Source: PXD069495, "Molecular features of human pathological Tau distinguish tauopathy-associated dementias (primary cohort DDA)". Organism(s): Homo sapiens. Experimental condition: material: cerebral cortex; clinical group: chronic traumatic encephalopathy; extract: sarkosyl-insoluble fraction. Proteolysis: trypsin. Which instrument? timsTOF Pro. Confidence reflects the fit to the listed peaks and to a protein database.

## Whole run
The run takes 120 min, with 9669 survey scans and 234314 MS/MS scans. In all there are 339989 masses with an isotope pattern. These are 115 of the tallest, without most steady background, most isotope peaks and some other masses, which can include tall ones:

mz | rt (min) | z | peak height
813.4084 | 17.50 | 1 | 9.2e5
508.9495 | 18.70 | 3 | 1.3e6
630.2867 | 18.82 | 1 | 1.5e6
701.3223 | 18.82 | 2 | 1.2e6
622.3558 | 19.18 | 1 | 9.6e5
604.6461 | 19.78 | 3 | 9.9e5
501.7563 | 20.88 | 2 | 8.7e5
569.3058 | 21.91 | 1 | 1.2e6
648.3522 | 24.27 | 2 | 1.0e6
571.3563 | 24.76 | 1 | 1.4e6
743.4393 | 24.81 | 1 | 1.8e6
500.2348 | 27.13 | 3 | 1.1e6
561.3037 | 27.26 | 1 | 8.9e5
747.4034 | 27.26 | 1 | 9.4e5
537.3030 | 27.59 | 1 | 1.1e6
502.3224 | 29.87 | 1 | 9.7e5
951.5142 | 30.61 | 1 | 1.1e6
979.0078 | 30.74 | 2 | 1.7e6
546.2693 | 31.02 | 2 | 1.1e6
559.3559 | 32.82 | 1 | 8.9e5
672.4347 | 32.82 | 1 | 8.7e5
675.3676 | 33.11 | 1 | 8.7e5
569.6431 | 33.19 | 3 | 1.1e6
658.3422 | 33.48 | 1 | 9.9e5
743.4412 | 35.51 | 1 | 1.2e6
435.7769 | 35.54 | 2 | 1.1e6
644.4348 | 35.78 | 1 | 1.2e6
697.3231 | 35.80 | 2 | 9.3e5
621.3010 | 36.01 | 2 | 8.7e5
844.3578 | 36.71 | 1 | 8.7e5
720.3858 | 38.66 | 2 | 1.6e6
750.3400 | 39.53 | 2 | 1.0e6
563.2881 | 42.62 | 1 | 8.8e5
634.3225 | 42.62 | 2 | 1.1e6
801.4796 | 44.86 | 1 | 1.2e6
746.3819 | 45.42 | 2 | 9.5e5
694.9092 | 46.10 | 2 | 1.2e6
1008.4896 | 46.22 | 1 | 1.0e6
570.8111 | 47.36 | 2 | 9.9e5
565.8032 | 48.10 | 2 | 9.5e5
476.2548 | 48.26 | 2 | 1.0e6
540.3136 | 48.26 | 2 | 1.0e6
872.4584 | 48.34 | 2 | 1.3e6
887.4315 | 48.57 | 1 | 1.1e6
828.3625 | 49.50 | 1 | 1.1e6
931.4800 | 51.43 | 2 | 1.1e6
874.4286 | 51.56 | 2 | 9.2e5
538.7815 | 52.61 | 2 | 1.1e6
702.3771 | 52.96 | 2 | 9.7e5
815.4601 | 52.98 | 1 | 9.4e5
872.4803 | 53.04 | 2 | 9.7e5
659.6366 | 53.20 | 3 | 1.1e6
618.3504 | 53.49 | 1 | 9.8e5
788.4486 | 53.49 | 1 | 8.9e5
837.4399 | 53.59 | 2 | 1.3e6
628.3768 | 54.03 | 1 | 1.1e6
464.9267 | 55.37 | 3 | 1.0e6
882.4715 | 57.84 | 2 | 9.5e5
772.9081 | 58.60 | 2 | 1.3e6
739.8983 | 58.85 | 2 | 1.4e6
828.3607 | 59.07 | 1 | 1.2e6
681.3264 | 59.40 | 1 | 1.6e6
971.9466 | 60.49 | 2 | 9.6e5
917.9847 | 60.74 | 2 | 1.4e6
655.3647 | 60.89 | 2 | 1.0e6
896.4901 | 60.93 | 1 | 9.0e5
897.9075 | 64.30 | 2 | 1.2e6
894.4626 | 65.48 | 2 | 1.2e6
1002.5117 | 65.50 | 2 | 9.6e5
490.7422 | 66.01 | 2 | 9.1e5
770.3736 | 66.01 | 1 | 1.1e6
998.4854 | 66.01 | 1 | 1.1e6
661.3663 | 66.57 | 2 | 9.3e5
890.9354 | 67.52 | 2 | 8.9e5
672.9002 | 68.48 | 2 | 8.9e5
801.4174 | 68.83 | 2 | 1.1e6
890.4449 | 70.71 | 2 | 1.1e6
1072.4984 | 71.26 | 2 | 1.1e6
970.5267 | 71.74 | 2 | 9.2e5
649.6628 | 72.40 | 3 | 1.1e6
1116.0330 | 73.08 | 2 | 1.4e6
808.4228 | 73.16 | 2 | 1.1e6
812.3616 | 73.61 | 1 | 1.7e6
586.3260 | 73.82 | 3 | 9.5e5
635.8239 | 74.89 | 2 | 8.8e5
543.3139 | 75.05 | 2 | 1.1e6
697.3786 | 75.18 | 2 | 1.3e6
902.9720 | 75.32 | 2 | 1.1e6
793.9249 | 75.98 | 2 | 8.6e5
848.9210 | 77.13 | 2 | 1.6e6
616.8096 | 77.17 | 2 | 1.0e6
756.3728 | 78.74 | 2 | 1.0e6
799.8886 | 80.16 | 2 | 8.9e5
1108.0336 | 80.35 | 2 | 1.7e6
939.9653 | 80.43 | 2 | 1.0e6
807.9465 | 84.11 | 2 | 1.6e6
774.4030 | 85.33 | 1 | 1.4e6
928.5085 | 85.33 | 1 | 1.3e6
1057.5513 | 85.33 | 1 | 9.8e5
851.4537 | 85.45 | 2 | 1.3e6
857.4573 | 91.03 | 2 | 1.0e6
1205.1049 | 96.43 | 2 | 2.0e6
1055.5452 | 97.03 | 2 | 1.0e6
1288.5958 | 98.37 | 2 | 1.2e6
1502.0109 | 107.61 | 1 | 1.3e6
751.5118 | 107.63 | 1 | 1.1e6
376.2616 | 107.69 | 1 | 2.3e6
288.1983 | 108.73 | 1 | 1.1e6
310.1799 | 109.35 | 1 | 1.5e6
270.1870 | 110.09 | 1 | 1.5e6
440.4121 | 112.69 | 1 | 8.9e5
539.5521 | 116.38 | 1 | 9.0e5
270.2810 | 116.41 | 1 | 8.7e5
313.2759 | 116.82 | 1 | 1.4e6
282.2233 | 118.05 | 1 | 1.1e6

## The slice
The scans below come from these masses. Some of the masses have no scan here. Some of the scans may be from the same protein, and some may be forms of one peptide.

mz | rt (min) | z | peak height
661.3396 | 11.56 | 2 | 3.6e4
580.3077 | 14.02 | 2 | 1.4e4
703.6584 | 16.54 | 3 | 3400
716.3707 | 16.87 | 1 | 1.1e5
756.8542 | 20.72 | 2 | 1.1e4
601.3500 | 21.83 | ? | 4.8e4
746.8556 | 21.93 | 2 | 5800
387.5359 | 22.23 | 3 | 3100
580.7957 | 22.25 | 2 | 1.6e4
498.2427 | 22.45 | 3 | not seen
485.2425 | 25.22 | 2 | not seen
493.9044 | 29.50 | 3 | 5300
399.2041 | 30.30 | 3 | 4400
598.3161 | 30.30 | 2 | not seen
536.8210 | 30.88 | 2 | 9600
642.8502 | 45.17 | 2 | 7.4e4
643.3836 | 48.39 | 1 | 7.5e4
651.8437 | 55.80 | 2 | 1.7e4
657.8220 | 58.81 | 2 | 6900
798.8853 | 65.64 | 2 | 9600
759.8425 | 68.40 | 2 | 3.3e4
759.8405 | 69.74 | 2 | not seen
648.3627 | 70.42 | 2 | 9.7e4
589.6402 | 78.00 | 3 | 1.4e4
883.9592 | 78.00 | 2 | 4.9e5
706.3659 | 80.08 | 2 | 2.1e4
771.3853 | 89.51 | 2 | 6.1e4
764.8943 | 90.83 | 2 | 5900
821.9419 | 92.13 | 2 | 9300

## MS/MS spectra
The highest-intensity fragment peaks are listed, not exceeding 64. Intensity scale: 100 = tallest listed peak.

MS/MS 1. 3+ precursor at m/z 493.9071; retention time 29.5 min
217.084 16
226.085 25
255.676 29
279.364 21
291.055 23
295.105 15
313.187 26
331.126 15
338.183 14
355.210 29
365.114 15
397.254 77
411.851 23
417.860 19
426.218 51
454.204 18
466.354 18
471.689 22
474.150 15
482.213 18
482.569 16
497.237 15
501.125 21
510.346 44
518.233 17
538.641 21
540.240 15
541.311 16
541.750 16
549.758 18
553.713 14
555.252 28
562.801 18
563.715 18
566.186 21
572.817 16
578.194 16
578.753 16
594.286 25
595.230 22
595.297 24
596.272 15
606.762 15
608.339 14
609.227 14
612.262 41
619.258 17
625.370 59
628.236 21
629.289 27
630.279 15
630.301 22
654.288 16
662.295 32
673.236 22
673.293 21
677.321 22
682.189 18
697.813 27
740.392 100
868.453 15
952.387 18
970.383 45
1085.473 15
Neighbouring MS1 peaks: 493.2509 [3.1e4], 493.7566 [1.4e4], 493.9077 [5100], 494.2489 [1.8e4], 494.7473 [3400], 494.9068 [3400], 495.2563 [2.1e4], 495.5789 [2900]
Best hit: ALS(-18.01)QDDQDDIHLK
ID confidence: 0.75
Runners-up: ALSQD(-18.01)DQDDIHLK - 0.05
Source protein: Ras-specific guanine nucleotide-releasing factor 2 (RASGRF2, O14827), if the peptide is right
Matched peaks for the first candidate:
255.676: y4^2+
313.187: y5^2+
397.254: y3
426.218: y7-17^2+
474.150: DDQD internal
497.237: b5
510.346: y4
549.758: y9^2+
595.230: b6-17
608.339: y5-17
612.262: b6
625.370: y5
740.392: y6
868.453: y7
970.383: b9

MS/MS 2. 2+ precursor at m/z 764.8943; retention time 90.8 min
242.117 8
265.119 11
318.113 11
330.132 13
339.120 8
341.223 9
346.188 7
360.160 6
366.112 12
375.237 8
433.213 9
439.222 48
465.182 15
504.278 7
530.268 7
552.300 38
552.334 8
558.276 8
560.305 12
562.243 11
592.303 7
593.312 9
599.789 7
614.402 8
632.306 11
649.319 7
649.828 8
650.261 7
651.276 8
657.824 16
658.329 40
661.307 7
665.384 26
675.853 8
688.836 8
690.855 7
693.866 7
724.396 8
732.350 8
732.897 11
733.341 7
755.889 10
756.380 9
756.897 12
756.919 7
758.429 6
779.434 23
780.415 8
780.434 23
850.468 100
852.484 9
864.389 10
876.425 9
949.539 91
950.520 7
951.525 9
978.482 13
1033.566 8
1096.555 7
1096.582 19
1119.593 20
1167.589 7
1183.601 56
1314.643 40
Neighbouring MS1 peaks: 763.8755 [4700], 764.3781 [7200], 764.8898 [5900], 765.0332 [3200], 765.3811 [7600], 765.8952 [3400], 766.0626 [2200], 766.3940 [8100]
Best hit: TLMSM(+15.99)VANLLYEK
ID confidence: 0.99
Source protein: Proteasome subunit beta type-3 (PSMB3, P49720)
Matched peaks:
433.213: b4
439.222: y3
465.182: MSM(+15.99)V internal
504.278: NLLY internal
552.300: y4
560.305: y10-64^2+
562.243: b5-18
592.303: y10^2+
649.319: y11-17^2+
657.824: y11^2+
661.307: b6-18
665.384: y5
732.350: b7-18
755.889: precursor-18^2+
756.380: precursor-17^2+
779.434: y6
850.468: y7
864.389: b8
949.539: y8
1096.582: y9
1183.601: y10
1314.643: y11

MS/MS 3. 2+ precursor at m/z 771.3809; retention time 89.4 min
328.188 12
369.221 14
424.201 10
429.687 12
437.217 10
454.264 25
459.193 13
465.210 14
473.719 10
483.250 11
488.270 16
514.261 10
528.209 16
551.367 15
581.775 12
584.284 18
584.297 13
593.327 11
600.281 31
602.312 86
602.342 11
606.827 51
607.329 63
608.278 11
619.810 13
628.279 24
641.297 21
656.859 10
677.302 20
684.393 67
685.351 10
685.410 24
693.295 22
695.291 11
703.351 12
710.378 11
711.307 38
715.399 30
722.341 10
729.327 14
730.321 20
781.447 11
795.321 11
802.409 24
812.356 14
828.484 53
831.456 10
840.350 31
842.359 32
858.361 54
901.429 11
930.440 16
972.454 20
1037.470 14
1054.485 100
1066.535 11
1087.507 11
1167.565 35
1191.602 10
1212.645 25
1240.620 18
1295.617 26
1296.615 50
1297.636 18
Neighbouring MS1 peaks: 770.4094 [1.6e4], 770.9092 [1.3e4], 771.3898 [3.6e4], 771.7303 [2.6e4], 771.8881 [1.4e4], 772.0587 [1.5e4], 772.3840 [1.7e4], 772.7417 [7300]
Best hit: FGPYYTEPVIAGLD
ID confidence: 0.99
Source protein: Proteasome subunit beta type-3 (PSMB3, P49720)
Matched peaks:
437.217: a4
465.210: b4
488.270: y5
600.281: a5
628.279: b5
684.393: y7
711.307: b6-18
729.327: b6
840.350: b7-18
858.361: b7
1054.485: b9
1167.565: b10
1240.620: y11
1295.617: b12

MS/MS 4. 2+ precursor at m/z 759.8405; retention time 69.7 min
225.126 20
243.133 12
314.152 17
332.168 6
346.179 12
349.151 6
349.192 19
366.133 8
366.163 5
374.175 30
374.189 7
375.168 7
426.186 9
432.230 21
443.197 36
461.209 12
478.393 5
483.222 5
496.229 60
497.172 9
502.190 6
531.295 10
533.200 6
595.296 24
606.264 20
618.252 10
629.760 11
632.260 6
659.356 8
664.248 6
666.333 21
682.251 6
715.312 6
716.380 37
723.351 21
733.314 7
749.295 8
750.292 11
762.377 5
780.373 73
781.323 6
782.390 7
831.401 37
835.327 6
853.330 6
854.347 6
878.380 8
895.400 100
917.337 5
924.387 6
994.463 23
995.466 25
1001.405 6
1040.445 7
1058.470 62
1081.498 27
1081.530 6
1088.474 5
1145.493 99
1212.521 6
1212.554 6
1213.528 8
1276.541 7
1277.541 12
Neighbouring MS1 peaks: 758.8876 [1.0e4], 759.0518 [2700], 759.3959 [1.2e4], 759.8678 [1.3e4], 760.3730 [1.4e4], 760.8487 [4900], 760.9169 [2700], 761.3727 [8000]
Best hit: (+43.01)-SIMSYNGGAVM(+15.99)AMK
ID confidence: 0.80
Runners-up: (+43.01)-SIMSYNGGAVMAM(+15.99)K - 0.10
Source protein: Proteasome subunit beta type-3 (PSMB3, P49720)
Matched peaks for the first candidate:
332.168: y3-17
349.192: y3
375.168: b3
432.230: y4-64
496.229: y4
531.295: y5-64
595.296: y5
629.760: y12-17^2+
659.356: y7-64
666.333: y6
716.380: y8-64
723.351: y7
780.373: y8
835.327: b8-18
924.387: b9
1040.445: y10-17

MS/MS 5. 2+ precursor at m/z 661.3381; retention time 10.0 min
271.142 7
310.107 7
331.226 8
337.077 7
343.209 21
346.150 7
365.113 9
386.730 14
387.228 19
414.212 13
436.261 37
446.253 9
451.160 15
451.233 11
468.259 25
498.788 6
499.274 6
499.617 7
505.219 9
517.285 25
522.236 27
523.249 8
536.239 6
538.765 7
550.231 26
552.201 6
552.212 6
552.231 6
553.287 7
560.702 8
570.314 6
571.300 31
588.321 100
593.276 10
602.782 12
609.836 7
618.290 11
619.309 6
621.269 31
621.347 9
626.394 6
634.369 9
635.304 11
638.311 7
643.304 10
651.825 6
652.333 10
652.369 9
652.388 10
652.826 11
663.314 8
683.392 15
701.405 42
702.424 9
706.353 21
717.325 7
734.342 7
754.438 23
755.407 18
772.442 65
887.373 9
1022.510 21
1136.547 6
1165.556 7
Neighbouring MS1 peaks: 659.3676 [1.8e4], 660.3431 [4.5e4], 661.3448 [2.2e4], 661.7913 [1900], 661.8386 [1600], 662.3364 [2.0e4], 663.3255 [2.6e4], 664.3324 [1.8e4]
Best hit: GKNC(+47.98)VAIAADRR
ID confidence: 0.90
Source protein: Proteasome subunit beta type-3 (PSMB3, P49720)
Matched peaks:
331.226: y2
365.113: NC(+47.98)V internal
386.730: y7^2+
414.212: AADR internal
436.261: y8^2+
446.253: y3
451.160: b4
499.274: y4-18
517.285: y4
522.236: a5
550.231: b5
570.314: y5-18
571.300: y5-17
588.321: y5
593.276: a6
621.269: b6
652.333: precursor-18^2+
652.826: precursor-17^2+
683.392: y6-18
701.405: y6
706.353: a7
717.325: b7-17
734.342: b7
754.438: y7-18
755.407: y7-17
772.442: y7
1022.510: y9
1136.547: y10

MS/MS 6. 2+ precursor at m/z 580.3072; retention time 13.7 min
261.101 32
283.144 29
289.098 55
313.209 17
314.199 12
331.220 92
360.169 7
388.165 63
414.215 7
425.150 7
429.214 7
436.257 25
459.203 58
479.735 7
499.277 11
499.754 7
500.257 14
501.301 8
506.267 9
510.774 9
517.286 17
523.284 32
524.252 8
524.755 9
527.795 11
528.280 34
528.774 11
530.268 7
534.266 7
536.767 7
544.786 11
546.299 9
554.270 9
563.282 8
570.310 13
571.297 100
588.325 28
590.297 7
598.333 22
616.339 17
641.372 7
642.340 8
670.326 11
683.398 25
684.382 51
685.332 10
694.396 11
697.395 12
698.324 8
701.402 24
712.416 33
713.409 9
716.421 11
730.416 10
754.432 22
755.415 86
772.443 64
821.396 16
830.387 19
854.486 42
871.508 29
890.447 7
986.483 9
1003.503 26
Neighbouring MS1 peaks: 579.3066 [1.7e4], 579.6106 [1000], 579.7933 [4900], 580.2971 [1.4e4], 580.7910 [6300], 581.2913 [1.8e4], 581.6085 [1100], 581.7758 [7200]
Relative to scan 5, this peptide measures about 162.06 Da lighter. The peaks in common include scan 5's y2, y4, y5, y6, y7 and y8^2+. Shifted by that mass: that scan's b4 to 289.098 (b2 here), b5 to 388.165 (b3 here), b6 to 459.203 (b4 here).
Best hit: NC(+71.04)VAIAADRR
ID confidence: 0.99
Source protein: Proteasome subunit beta type-3 (PSMB3, P49720)
Matched peaks:
261.101: a2
289.098: b2
313.209: y2-18
314.199: y2-17
331.220: y2
360.169: a3
388.165: b3
429.214: y3-17
436.257: y8^2+
459.203: b4
499.277: y4-18
500.257: y4-17
517.286: y4
523.284: y9^2+
554.270: b5-18
570.310: y5-18
571.297: precursor-18^2+
588.325: y5
683.398: y6-18
684.382: y6-17
701.402: y6
754.432: y7-18
755.415: y7-17
772.443: y7
854.486: y8-17
871.508: y8

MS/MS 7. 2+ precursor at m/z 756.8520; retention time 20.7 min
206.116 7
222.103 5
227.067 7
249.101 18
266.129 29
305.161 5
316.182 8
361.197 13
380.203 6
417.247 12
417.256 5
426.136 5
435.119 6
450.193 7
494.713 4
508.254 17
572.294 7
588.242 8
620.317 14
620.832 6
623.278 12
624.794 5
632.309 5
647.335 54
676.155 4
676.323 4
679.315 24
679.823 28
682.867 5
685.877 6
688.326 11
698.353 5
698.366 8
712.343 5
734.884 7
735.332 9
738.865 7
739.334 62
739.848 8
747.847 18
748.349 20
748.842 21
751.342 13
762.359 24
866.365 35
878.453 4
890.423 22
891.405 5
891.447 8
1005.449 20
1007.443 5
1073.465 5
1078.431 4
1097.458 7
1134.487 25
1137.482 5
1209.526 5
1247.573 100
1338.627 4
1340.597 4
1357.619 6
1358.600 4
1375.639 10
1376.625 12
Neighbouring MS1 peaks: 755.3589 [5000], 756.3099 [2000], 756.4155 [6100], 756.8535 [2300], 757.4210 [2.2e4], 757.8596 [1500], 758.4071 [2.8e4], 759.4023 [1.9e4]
Best hit: HQLEDQDTEIER
ID confidence: 0.99
Source protein: Ras-specific guanine nucleotide-releasing factor 2 (RASGRF2, O14827)
Matched peaks:
249.101: b2-17
266.129: b2
361.197: b3-18
417.247: y3
494.713: y8-17^2+
508.254: b4
623.278: b5
647.335: y5
679.315: y11-18^2+
688.326: y11^2+
747.847: precursor-18^2+
748.349: precursor-17^2+
751.342: b6
762.359: y6
866.365: b7
890.423: y7
1005.449: y8
1078.431: b9-18
1134.487: y9
1209.526: b10
1247.573: y10
1357.619: y11-18
1358.600: y11-17
1375.639: y11

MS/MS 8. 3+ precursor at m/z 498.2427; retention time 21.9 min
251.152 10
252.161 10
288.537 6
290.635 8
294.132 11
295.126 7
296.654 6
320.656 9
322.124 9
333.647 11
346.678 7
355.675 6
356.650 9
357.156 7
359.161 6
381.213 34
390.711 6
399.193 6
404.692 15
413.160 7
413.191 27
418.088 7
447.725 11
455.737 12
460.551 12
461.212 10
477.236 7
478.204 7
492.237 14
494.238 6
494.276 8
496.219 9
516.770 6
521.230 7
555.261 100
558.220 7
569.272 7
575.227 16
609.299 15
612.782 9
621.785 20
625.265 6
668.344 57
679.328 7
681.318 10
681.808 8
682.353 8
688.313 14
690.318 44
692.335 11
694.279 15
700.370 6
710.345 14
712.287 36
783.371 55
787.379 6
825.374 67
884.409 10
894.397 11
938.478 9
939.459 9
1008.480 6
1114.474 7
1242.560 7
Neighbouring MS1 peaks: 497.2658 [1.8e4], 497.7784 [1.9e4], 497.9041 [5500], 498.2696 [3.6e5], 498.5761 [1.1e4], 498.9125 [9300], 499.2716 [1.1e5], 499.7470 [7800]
Best hit: LHKDDTDIC(+71.04)FSK
ID confidence: 0.99
Source protein: Ras-specific guanine nucleotide-releasing factor 2 (RASGRF2, O14827)
Matched peaks:
251.152: b2
322.124: C(+71.04)F internal
355.675: b6^2+
381.213: y3
413.191: b7^2+
492.237: precursor-18^3+
494.276: b4
496.219: HKDD internal
555.261: y4
609.299: b5
612.782: y10-18^2+
621.785: y10^2+
668.344: y5
681.318: y11-18^2+
681.808: y11-17^2+
682.353: a6
690.318: y11^2+
692.335: b6-18
710.345: b6
783.371: y6
825.374: b7
884.409: y7
1114.474: y9
1242.560: y10

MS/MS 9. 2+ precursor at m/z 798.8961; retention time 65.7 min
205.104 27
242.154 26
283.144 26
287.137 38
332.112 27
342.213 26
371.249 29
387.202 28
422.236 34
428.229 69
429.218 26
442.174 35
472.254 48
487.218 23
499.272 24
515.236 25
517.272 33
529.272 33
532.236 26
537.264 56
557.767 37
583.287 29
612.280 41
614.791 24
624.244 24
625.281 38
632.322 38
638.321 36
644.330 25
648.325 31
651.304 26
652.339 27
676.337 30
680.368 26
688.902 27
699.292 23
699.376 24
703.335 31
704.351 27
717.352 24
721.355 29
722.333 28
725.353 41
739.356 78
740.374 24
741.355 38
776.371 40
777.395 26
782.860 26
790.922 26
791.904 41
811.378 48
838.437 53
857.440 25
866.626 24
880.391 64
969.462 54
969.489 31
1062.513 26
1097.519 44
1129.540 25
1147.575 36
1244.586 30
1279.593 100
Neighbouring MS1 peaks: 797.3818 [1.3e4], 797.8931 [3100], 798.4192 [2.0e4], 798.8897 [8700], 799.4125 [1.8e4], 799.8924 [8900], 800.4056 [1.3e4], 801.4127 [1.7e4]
Best hit: FGIQ(-17.03)AQMVTTDFQK
ID confidence: 0.65
Runners-up: FGIQAQ(-17.03)MVTTDFQK - 0.05
Source protein: Proteasome subunit beta type-3 (PSMB3, P49720), if the peptide is right
Matched peaks for the first candidate:
422.236: y3
429.218: b4
442.174: Q(-17.03)AQM internal
537.264: y4
638.321: y5
721.355: y6-18
722.333: y6-17
725.353: y13^2+
739.356: y6
838.437: y7
969.462: y8
1097.519: y9
1279.593: y11

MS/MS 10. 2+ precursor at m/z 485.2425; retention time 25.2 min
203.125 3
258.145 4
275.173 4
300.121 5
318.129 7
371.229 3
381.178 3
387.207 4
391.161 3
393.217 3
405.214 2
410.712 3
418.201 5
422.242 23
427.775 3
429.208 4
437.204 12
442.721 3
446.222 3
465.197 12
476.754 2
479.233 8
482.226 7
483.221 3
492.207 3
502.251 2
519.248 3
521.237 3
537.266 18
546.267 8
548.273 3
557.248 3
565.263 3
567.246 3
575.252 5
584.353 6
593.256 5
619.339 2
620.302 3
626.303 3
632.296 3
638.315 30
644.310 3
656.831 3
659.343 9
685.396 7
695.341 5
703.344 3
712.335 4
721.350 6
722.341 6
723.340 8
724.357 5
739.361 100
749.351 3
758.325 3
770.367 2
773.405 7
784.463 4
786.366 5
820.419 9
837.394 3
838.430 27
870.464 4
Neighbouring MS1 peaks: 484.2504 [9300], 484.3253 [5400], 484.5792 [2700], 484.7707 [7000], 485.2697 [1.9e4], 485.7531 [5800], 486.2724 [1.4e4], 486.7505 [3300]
Best hit: MVTTDFQK
ID confidence: 0.99
Source protein: Proteasome subunit beta type-3 (PSMB3, P49720)
Matched peaks:
258.145: y2-17
275.173: y2
300.121: TTD-18 internal
318.129: TTD internal
391.161: DFQ internal
405.214: y3-17
410.712: y7-18^2+
422.242: y3
465.197: TTDF internal
492.207: TDFQ internal
537.266: y4
620.302: y5-18
638.315: y5
721.350: y6-18
722.341: y6-17
739.361: y6
820.419: y7-18
838.430: y7

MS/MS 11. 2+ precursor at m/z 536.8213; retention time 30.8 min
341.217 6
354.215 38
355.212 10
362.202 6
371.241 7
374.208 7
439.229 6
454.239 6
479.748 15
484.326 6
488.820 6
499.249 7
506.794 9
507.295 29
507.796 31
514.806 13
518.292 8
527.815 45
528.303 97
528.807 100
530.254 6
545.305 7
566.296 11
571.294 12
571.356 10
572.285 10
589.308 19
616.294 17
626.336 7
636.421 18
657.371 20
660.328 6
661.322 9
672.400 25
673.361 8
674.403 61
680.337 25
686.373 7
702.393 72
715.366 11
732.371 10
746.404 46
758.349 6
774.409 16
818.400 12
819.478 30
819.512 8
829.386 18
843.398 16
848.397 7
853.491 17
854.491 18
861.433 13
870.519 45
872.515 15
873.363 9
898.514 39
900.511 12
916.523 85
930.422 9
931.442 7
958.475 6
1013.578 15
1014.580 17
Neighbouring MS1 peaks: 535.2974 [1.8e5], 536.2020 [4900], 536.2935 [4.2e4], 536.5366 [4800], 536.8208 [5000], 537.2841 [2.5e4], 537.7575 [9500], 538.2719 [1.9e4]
Best hit: RPFTSIPVR
ID confidence: 0.99
Source protein: Ras-specific guanine nucleotide-releasing factor 2 (RASGRF2, O14827)
Matched peaks:
354.215: y3-17
371.241: y3
484.326: y4
527.815: precursor-18^2+
528.303: precursor-17^2+
528.807: precursor-17^2+ iso1
571.294: b5-18
571.356: y5
572.285: b5-17
589.308: b5
672.400: y6
674.403: a6
702.393: b6
819.478: y7
870.519: a8
898.514: b8
916.523: y8

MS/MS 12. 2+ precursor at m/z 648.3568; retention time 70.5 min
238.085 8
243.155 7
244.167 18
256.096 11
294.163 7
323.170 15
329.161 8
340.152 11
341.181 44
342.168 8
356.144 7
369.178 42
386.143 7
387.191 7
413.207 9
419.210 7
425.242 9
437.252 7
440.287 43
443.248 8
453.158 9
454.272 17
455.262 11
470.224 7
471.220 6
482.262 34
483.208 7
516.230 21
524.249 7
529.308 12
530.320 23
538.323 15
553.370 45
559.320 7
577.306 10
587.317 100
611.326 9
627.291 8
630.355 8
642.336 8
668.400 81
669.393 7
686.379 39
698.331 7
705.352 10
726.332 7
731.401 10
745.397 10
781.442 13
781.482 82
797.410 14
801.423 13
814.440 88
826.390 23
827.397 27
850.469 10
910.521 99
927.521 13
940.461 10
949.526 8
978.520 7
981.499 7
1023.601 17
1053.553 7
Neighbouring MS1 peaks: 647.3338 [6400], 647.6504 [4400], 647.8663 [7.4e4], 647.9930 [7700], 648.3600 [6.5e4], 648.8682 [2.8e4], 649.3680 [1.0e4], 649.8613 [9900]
Best hit: (-17.03)-QGSLIQVPSVER
ID confidence: 0.90
Source protein: Ras-specific guanine nucleotide-releasing factor 2 (RASGRF2, O14827)
Matched peaks:
238.085: b3-18
256.096: b3
341.181: a4
369.178: b4
413.207: PSVE internal
455.262: y8-18^2+
482.262: b5
587.317: y5
686.379: y6
797.410: y7-17
814.440: y7
927.521: y8
1023.601: y9-17
Likely co-fragmented peptide: EGSIEIDIPVPK/2 at m/z 648.86, with y2 244.167, b4 387.191, y4 440.287, b5 516.230, y5 553.370, y6 668.400, y7 781.482, y8 910.521, b10 1053.553

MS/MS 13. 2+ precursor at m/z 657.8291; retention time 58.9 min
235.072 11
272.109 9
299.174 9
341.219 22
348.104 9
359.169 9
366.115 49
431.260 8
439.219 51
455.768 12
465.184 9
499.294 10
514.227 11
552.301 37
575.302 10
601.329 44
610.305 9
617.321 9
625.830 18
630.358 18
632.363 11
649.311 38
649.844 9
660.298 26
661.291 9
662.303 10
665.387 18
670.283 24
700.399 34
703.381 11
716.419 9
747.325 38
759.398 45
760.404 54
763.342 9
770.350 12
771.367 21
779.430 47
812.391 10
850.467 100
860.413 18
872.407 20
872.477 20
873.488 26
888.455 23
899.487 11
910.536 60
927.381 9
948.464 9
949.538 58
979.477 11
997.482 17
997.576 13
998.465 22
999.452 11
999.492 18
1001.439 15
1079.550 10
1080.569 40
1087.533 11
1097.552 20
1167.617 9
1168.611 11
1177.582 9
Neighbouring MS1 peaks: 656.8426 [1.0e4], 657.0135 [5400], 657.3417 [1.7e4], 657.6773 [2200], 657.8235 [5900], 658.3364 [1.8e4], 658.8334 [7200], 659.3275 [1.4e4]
Relative to scan 2, the neutral mass is about 214.13 Da lighter. The peaks in common include scan 2's y3, y4, y5, y6, y7 and y8.
Best hit: M(+15.99)SMVANLLYEK
ID confidence: 0.98
Source protein: Proteasome subunit beta type-3 (PSMB3, P49720)
Matched peaks:
235.072: b2
299.174: ANL internal
341.219: NLL internal
348.104: b3-18
366.115: b3
439.219: y3
465.184: b4
552.301: y4
575.302: y10-18^2+
625.830: precursor-64^2+
649.311: precursor-17^2+
665.387: y5
763.342: b7
779.430: y6
850.467: y7
949.538: y8
1080.569: y9
1167.617: y10
1168.611: y10 iso1

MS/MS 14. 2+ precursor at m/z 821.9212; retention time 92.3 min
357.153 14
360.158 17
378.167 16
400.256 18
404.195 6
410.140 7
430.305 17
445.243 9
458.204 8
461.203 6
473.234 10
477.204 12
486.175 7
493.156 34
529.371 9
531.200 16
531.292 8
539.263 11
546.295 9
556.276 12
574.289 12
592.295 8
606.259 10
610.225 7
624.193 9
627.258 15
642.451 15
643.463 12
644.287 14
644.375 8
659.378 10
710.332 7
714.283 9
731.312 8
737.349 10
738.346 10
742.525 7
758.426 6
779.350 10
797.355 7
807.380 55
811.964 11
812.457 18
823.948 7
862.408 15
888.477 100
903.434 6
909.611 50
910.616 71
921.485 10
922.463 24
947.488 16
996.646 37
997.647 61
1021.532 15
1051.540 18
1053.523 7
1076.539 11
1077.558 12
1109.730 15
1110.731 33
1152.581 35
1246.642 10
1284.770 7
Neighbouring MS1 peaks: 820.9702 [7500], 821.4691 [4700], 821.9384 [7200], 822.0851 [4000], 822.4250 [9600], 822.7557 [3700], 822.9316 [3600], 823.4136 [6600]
Best hit: ETFLTYPMFQIPR
ID confidence: 0.90
Source protein: Ras-specific guanine nucleotide-releasing factor 2 (RASGRF2, O14827) (or a close relative)
Matched peaks:
360.158: b3-18
378.167: b3
574.289: b5-18
592.295: b5
737.349: b6-18
888.477: y7
1051.540: y8
1152.581: y9

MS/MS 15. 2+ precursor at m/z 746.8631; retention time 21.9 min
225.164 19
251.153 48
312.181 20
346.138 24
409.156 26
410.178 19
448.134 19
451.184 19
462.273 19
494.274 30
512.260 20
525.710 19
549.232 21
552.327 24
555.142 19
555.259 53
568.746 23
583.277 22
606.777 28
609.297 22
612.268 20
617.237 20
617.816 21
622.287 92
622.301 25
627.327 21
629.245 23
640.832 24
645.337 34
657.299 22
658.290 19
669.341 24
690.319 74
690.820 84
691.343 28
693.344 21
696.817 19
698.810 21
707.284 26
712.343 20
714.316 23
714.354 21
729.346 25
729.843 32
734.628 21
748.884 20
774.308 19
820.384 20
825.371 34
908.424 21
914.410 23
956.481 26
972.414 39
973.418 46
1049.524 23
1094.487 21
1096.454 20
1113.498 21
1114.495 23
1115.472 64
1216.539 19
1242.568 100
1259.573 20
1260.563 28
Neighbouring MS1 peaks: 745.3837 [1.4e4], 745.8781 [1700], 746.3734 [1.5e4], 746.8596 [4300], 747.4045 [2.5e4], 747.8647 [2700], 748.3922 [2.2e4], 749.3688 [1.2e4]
The same neutral mass as scan 8, in a different charge state and at about the same time. Shared peaks include scan 8's b2, b4, b5, b7, y4, y10 and y11^2+.
Best hit: LHKDDTDIC(+71.04)FSK
ID confidence: 0.99
Source protein: Ras-specific guanine nucleotide-releasing factor 2 (RASGRF2, O14827)
Matched peaks:
251.153: b2
409.156: C(+71.04)FS internal
494.274: b4
549.232: y9-17^2+
555.259: y4
609.297: b5
690.319: y11^2+
690.820: y11^2+ iso1
825.371: b7
1094.487: b9-18
1096.454: y9-18
1242.568: y10
1259.573: b10

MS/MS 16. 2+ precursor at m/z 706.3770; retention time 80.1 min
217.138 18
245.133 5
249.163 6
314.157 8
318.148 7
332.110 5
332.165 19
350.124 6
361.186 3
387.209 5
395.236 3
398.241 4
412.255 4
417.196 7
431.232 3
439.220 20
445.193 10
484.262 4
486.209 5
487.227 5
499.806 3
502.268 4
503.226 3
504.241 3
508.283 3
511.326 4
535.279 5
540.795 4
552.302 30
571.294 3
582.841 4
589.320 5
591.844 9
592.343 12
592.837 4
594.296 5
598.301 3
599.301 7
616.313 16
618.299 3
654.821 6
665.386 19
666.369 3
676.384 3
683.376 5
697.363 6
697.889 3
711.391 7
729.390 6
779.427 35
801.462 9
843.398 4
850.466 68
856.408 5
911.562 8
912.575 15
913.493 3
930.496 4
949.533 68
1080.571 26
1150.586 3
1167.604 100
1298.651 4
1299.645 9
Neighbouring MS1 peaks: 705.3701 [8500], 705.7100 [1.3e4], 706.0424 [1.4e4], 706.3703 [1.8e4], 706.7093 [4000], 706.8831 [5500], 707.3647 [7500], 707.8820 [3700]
Against scan 13, this peptide measures about 97.10 Da heavier. Shared peaks include scan 13's y3, y4, y5, y6, y7, y8, y9 and y10. Moved by the same mass: that scan's b2 to 332.165 (b3 here).
Best hit: LMSMVANLLYEK
ID confidence: 0.99
Source protein: Proteasome subunit beta type-3 (PSMB3, P49720)
Matched peaks:
217.138: a2
245.133: b2
314.157: b3-18
318.148: SMV internal
332.165: b3
398.241: VANL internal
412.255: ANLL internal
439.220: y3
445.193: b4-18
535.279: y4-17
540.795: y9^2+
552.302: y4
665.386: y5
697.363: precursor-18^2+
779.427: y6
843.398: b8-17
850.466: y7
949.533: y8
1080.571: y9
1150.586: y10-17
1167.604: y10
1298.651: y11

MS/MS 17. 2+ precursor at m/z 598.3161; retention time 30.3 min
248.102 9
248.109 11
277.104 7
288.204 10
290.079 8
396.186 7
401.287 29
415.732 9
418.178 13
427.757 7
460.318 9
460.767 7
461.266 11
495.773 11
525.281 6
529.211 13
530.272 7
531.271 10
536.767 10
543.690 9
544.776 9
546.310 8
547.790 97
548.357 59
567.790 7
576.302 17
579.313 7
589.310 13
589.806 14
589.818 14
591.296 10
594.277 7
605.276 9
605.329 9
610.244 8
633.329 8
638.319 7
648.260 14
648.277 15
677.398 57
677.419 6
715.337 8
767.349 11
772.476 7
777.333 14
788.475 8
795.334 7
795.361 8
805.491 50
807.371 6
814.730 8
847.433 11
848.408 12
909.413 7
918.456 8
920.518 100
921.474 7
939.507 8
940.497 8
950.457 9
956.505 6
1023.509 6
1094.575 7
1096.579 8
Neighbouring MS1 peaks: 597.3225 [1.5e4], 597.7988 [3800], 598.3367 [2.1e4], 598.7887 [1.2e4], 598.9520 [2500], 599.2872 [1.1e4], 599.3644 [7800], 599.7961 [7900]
Best hit: TC(+71.04)DKEFIIR
ID confidence: 0.99
Source protein: Ras-specific guanine nucleotide-releasing factor 2 (RASGRF2, O14827)
Matched peaks:
248.109: a2
288.204: y2
290.079: C(+71.04)D internal
401.287: y3
418.178: C(+71.04)DK internal
460.767: y7^2+
547.790: y8^2+
548.357: y4
589.310: precursor-18^2+
589.806: precursor-17^2+
648.260: b5
677.398: y5
777.333: b6-18
788.475: y6-17
795.334: b6
805.491: y6
920.518: y7
1094.575: y8

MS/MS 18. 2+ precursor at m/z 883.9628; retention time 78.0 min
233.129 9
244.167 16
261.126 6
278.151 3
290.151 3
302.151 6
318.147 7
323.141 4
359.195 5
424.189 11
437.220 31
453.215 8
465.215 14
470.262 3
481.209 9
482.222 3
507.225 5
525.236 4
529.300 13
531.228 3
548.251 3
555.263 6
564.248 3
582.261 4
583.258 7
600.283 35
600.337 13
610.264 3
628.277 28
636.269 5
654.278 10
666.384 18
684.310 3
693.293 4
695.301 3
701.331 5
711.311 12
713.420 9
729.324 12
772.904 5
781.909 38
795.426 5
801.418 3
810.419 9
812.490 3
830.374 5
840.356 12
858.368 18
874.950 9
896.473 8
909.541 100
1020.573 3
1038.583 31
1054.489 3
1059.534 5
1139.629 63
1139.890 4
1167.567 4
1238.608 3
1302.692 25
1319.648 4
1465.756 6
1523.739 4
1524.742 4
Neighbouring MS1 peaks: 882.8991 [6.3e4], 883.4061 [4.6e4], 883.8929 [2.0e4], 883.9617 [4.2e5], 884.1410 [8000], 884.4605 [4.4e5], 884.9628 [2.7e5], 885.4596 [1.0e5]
Compared with scan 3, this peptide measures about 225.16 Da heavier. The peaks in common include that scan's b4, b5, b6, b7, b9 and b10. Shifted by that mass: scan 3's y5 to 713.420 (y7 here), y7 to 909.541 (y9 here), y11 to 1465.756 (y13 here).
Best hit: FGPYYTEPVIAGLDPK
ID confidence: 0.99
Source protein: Proteasome subunit beta type-3 (PSMB3, P49720)
Matched peaks:
233.129: PY-28 internal
244.167: y2
261.126: PY internal
302.151: b3
318.147: GPY internal
359.195: y3
424.189: PYY internal
437.220: a4
465.215: b4
481.209: GPYY internal
525.236: PYYT internal
529.300: y5
600.283: a5
600.337: y6
610.264: b5-18
628.277: b5
654.278: PYYTE internal
701.331: a6
711.311: b6-18
713.420: y7
729.324: b6
772.904: y14-18^2+
781.909: y14^2+
801.418: y15-18^2+
810.419: y15^2+
812.490: y8
830.374: a7
840.356: b7-18
858.368: b7
874.950: precursor-18^2+
909.541: y9
1020.573: y10-18
1038.583: y10
1054.489: b9
1139.629: y11
1167.567: b10
1238.608: b11
1302.692: y12
1465.756: y13
1523.739: b14
1524.742: b14 iso1

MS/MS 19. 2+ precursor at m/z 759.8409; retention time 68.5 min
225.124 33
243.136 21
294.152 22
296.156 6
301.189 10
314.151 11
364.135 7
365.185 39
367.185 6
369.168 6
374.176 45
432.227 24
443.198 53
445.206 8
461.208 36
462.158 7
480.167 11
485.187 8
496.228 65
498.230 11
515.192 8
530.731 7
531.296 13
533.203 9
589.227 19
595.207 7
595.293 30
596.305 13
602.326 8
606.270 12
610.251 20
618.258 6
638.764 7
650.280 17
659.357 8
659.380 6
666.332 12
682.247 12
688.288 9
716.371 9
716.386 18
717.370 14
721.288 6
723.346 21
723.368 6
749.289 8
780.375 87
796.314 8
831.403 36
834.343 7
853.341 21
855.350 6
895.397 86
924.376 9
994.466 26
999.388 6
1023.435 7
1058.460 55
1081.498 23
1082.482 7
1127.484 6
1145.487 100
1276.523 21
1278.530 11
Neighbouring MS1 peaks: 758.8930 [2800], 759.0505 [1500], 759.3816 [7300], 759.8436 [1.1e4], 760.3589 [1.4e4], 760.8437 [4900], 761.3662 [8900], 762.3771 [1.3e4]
Best hit: (+43.01)-SIMSYNGGAVMAM(+15.99)K
ID confidence: 0.85
Source protein: Proteasome subunit beta type-3 (PSMB3, P49720)
Matched peaks:
294.152: y2
301.189: y3-64
365.185: y3
432.227: y4-64
496.228: y4
531.296: y5-64
595.293: y5
659.357: y7-64
666.332: y6
716.371: y8-64
721.288: b6-18
723.346: y7
780.375: y8
796.314: b7
853.341: b8
924.376: b9
1127.484: y11-17

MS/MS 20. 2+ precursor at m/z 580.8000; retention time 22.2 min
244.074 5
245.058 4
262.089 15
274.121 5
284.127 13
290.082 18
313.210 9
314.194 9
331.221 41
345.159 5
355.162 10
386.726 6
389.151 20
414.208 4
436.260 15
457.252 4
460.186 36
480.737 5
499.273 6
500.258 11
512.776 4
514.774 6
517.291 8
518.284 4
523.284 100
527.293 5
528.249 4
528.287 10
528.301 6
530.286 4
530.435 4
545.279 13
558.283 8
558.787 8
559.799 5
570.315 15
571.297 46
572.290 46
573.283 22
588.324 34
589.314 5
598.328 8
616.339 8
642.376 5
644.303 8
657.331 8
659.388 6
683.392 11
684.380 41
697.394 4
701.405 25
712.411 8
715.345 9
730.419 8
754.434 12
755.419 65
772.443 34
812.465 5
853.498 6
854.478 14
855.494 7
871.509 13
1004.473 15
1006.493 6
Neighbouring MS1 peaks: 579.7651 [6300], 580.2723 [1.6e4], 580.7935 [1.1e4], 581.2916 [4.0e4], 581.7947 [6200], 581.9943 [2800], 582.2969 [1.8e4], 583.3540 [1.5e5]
Compared with scan 6, the neutral mass is about 0.99 Da heavier. Recurring here: that scan's y2, y4, y5, y6, y7, y8, y8^2+ and y9^2+. Shifted by that mass: that scan's b2 to 290.082, b3 to 389.151, b4 to 460.186.
Best hit: N(+0.98)C(+71.04)VAIAADRR
ID confidence: 0.99
Source protein: Proteasome subunit beta type-3 (PSMB3, P49720)
Matched peaks:
262.089: a2
274.121: C(+71.04)V internal
290.082: b2
313.210: y2-18
314.194: y2-17
331.221: y2
345.159: C(+71.04)VA internal
386.726: y7^2+
389.151: b3
414.208: AADR internal
436.260: y8^2+
460.186: b4
499.273: y4-18
500.258: y4-17
514.774: y9-17^2+
517.291: y4
523.284: y9^2+
570.315: y5-18
571.297: y5-17
572.290: precursor-17^2+
588.324: y5
644.303: b6
683.392: y6-18
684.380: y6-17
701.405: y6
715.345: b7
754.434: y7-18
755.419: y7-17
772.443: y7
853.498: y8-18
854.478: y8-17
871.509: y8

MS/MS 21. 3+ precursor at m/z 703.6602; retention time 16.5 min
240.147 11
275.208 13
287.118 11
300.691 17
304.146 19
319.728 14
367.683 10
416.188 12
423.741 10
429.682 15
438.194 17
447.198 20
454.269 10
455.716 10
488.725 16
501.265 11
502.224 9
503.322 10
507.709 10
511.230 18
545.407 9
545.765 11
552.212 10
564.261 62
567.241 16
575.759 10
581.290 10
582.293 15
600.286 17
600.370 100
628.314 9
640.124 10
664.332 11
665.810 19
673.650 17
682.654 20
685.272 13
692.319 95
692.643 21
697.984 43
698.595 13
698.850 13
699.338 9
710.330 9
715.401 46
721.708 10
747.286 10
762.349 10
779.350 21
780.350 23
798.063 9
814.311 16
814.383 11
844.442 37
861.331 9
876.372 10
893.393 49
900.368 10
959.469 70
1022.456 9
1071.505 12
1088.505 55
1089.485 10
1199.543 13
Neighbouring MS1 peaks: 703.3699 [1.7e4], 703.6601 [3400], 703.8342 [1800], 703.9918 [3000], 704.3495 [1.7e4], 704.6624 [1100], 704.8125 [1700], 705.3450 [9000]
Best hit: M(+15.99)RPYQSNQEDEDPDIKK
ID confidence: 0.99
Source protein: Ras-specific guanine nucleotide-releasing factor 2 (RASGRF2, O14827)
Matched peaks:
240.147: b2-64
275.208: y2
287.118: b2-17
300.691: y5^2+
304.146: b2
438.194: b7-18^2+
447.198: b7^2+
454.269: PDIK internal
502.224: b8-18^2+
503.322: y4
511.230: b8^2+
564.261: b4
567.241: b9-17^2+
575.759: b9^2+
600.370: y5
665.810: y11^2+
692.319: b5
697.984: precursor-17^3+
715.401: y6
779.350: b6
844.442: y7
861.331: b14^2+
876.372: b7-17
893.393: b7
959.469: y8
1088.505: y9
1199.543: y10-17

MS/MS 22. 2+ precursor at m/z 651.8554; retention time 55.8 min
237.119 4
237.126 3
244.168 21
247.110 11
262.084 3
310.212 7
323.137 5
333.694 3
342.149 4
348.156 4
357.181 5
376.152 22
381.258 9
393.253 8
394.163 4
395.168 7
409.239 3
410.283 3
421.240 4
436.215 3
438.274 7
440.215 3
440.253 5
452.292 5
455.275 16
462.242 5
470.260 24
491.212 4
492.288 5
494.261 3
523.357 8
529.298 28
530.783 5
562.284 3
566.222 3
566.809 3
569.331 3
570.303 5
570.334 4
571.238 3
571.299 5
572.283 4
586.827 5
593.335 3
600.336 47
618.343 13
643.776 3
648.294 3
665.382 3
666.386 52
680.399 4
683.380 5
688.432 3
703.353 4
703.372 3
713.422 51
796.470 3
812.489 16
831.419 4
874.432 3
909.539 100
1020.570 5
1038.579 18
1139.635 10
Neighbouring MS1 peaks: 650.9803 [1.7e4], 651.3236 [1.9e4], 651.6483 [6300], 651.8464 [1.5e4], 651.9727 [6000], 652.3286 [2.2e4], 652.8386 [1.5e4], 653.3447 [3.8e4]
Compared with scan 18, this peptide measures about 464.21 Da lighter. Shared peaks include scan 18's y2, y5, y6, y7, y8, y9, y10 and y11. Moved by the same mass: scan 18's b7 to 394.163 (b3 here).
Best hit: YTEPVIAGLDPK
ID confidence: 0.99
Source protein: Proteasome subunit beta type-3 (PSMB3, P49720)
Matched peaks:
237.126: a2
244.168: y2
247.110: b2-18
310.212: PVI internal
376.152: b3-18
394.163: b3
438.274: PVIAG internal
455.275: y9^2+
491.212: b4
529.298: y5
600.336: y6
703.372: b6
713.422: y7
812.489: y8
831.419: b8
909.539: y9
1020.570: y10-18
1038.579: y10
1139.635: y11

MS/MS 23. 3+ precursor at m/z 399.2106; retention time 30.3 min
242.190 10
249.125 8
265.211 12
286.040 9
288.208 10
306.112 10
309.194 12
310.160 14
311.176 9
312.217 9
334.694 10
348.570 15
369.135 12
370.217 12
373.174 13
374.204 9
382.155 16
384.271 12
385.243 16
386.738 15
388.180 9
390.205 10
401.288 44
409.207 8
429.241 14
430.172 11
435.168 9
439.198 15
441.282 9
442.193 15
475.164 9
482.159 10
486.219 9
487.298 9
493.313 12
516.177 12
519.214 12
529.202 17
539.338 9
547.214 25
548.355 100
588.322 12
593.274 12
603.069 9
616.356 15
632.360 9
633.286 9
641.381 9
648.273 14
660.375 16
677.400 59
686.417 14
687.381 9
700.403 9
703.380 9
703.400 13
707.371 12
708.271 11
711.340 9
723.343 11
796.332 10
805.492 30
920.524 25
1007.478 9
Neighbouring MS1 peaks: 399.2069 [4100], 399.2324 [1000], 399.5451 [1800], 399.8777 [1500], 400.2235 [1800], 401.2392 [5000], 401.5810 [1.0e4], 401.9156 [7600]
The same neutral mass as scan 17, in a different charge state and at about the same time. Recurring here: scan 17's b5, y2, y3, y4, y5, y6 and y7.
Best hit: TC(+71.04)DKEFIIR
ID confidence: 0.99
Source protein: Ras-specific guanine nucleotide-releasing factor 2 (RASGRF2, O14827)
Matched peaks:
288.208: y2
373.174: DKE internal
390.205: EFI internal
401.288: y3
519.214: b4
548.355: y4
648.273: b5
660.375: y5-17
677.400: y5
805.492: y6
920.524: y7

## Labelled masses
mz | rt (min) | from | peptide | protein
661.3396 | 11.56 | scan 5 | GKNC(+47.98)VAIAADRR | PSMB3
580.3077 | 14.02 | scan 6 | NC(+71.04)VAIAADRR | PSMB3
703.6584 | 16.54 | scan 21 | M(+15.99)RPYQSNQEDEDPDIKK | RASGRF2
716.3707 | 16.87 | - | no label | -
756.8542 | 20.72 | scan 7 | HQLEDQDTEIER | RASGRF2
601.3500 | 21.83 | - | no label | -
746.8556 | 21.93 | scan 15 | LHKDDTDIC(+71.04)FSK | RASGRF2
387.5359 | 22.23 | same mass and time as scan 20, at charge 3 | N(+0.98)C(+71.04)VAIAADRR | PSMB3
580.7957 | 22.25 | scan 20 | N(+0.98)C(+71.04)VAIAADRR | PSMB3
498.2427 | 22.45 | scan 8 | LHKDDTDIC(+71.04)FSK | RASGRF2
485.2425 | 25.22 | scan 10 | MVTTDFQK | PSMB3
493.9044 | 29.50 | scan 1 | ALS(-18.01)QDDQDDIHLK (uncertain) | RASGRF2, if the peptide is right
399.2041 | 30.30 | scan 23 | TC(+71.04)DKEFIIR | RASGRF2
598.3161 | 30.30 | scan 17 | TC(+71.04)DKEFIIR | RASGRF2
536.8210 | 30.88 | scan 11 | RPFTSIPVR | RASGRF2
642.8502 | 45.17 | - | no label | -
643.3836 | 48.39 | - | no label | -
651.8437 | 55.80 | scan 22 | YTEPVIAGLDPK | PSMB3
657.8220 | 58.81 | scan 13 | M(+15.99)SMVANLLYEK | PSMB3
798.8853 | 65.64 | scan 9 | FGIQ(-17.03)AQMVTTDFQK (uncertain) | PSMB3, if the peptide is right
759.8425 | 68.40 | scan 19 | (+43.01)-SIMSYNGGAVMAM(+15.99)K | PSMB3
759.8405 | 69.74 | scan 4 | (+43.01)-SIMSYNGGAVM(+15.99)AMK (site uncertain) | PSMB3
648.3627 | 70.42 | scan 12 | (-17.03)-QGSLIQVPSVER | RASGRF2
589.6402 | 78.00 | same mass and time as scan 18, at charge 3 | FGPYYTEPVIAGLDPK | PSMB3
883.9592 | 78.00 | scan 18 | FGPYYTEPVIAGLDPK | PSMB3
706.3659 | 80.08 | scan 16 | LMSMVANLLYEK | PSMB3
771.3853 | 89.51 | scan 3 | FGPYYTEPVIAGLD | PSMB3
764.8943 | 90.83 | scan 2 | TLMSM(+15.99)VANLLYEK | PSMB3
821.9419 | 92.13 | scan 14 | ETFLTYPMFQIPR | RASGRF2 (or a close relative)

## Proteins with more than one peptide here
- Scans 2, 3, 4, 5, 6, 10, 13, 16, 18, 19, 20 and 22: 10 peptides of Proteasome subunit beta type-3 (PSMB3, P49720). These scans cover residues 2-27, 34-41, 86-98 and 100-115 of its 205 residues. Scan 9 may belong here too.
- Scans 7, 8, 11, 12, 14, 15, 17, 21 and 23: 7 peptides of Ras-specific guanine nucleotide-releasing factor 2 (RASGRF2, O14827). These scans cover residues 166-177, 192-208, 378-390, 463-474, 618-629, 688-696 and 903-911 of its 1237 residues. 1 of the peptides could also come from a close relative. Scan 1 may belong here too.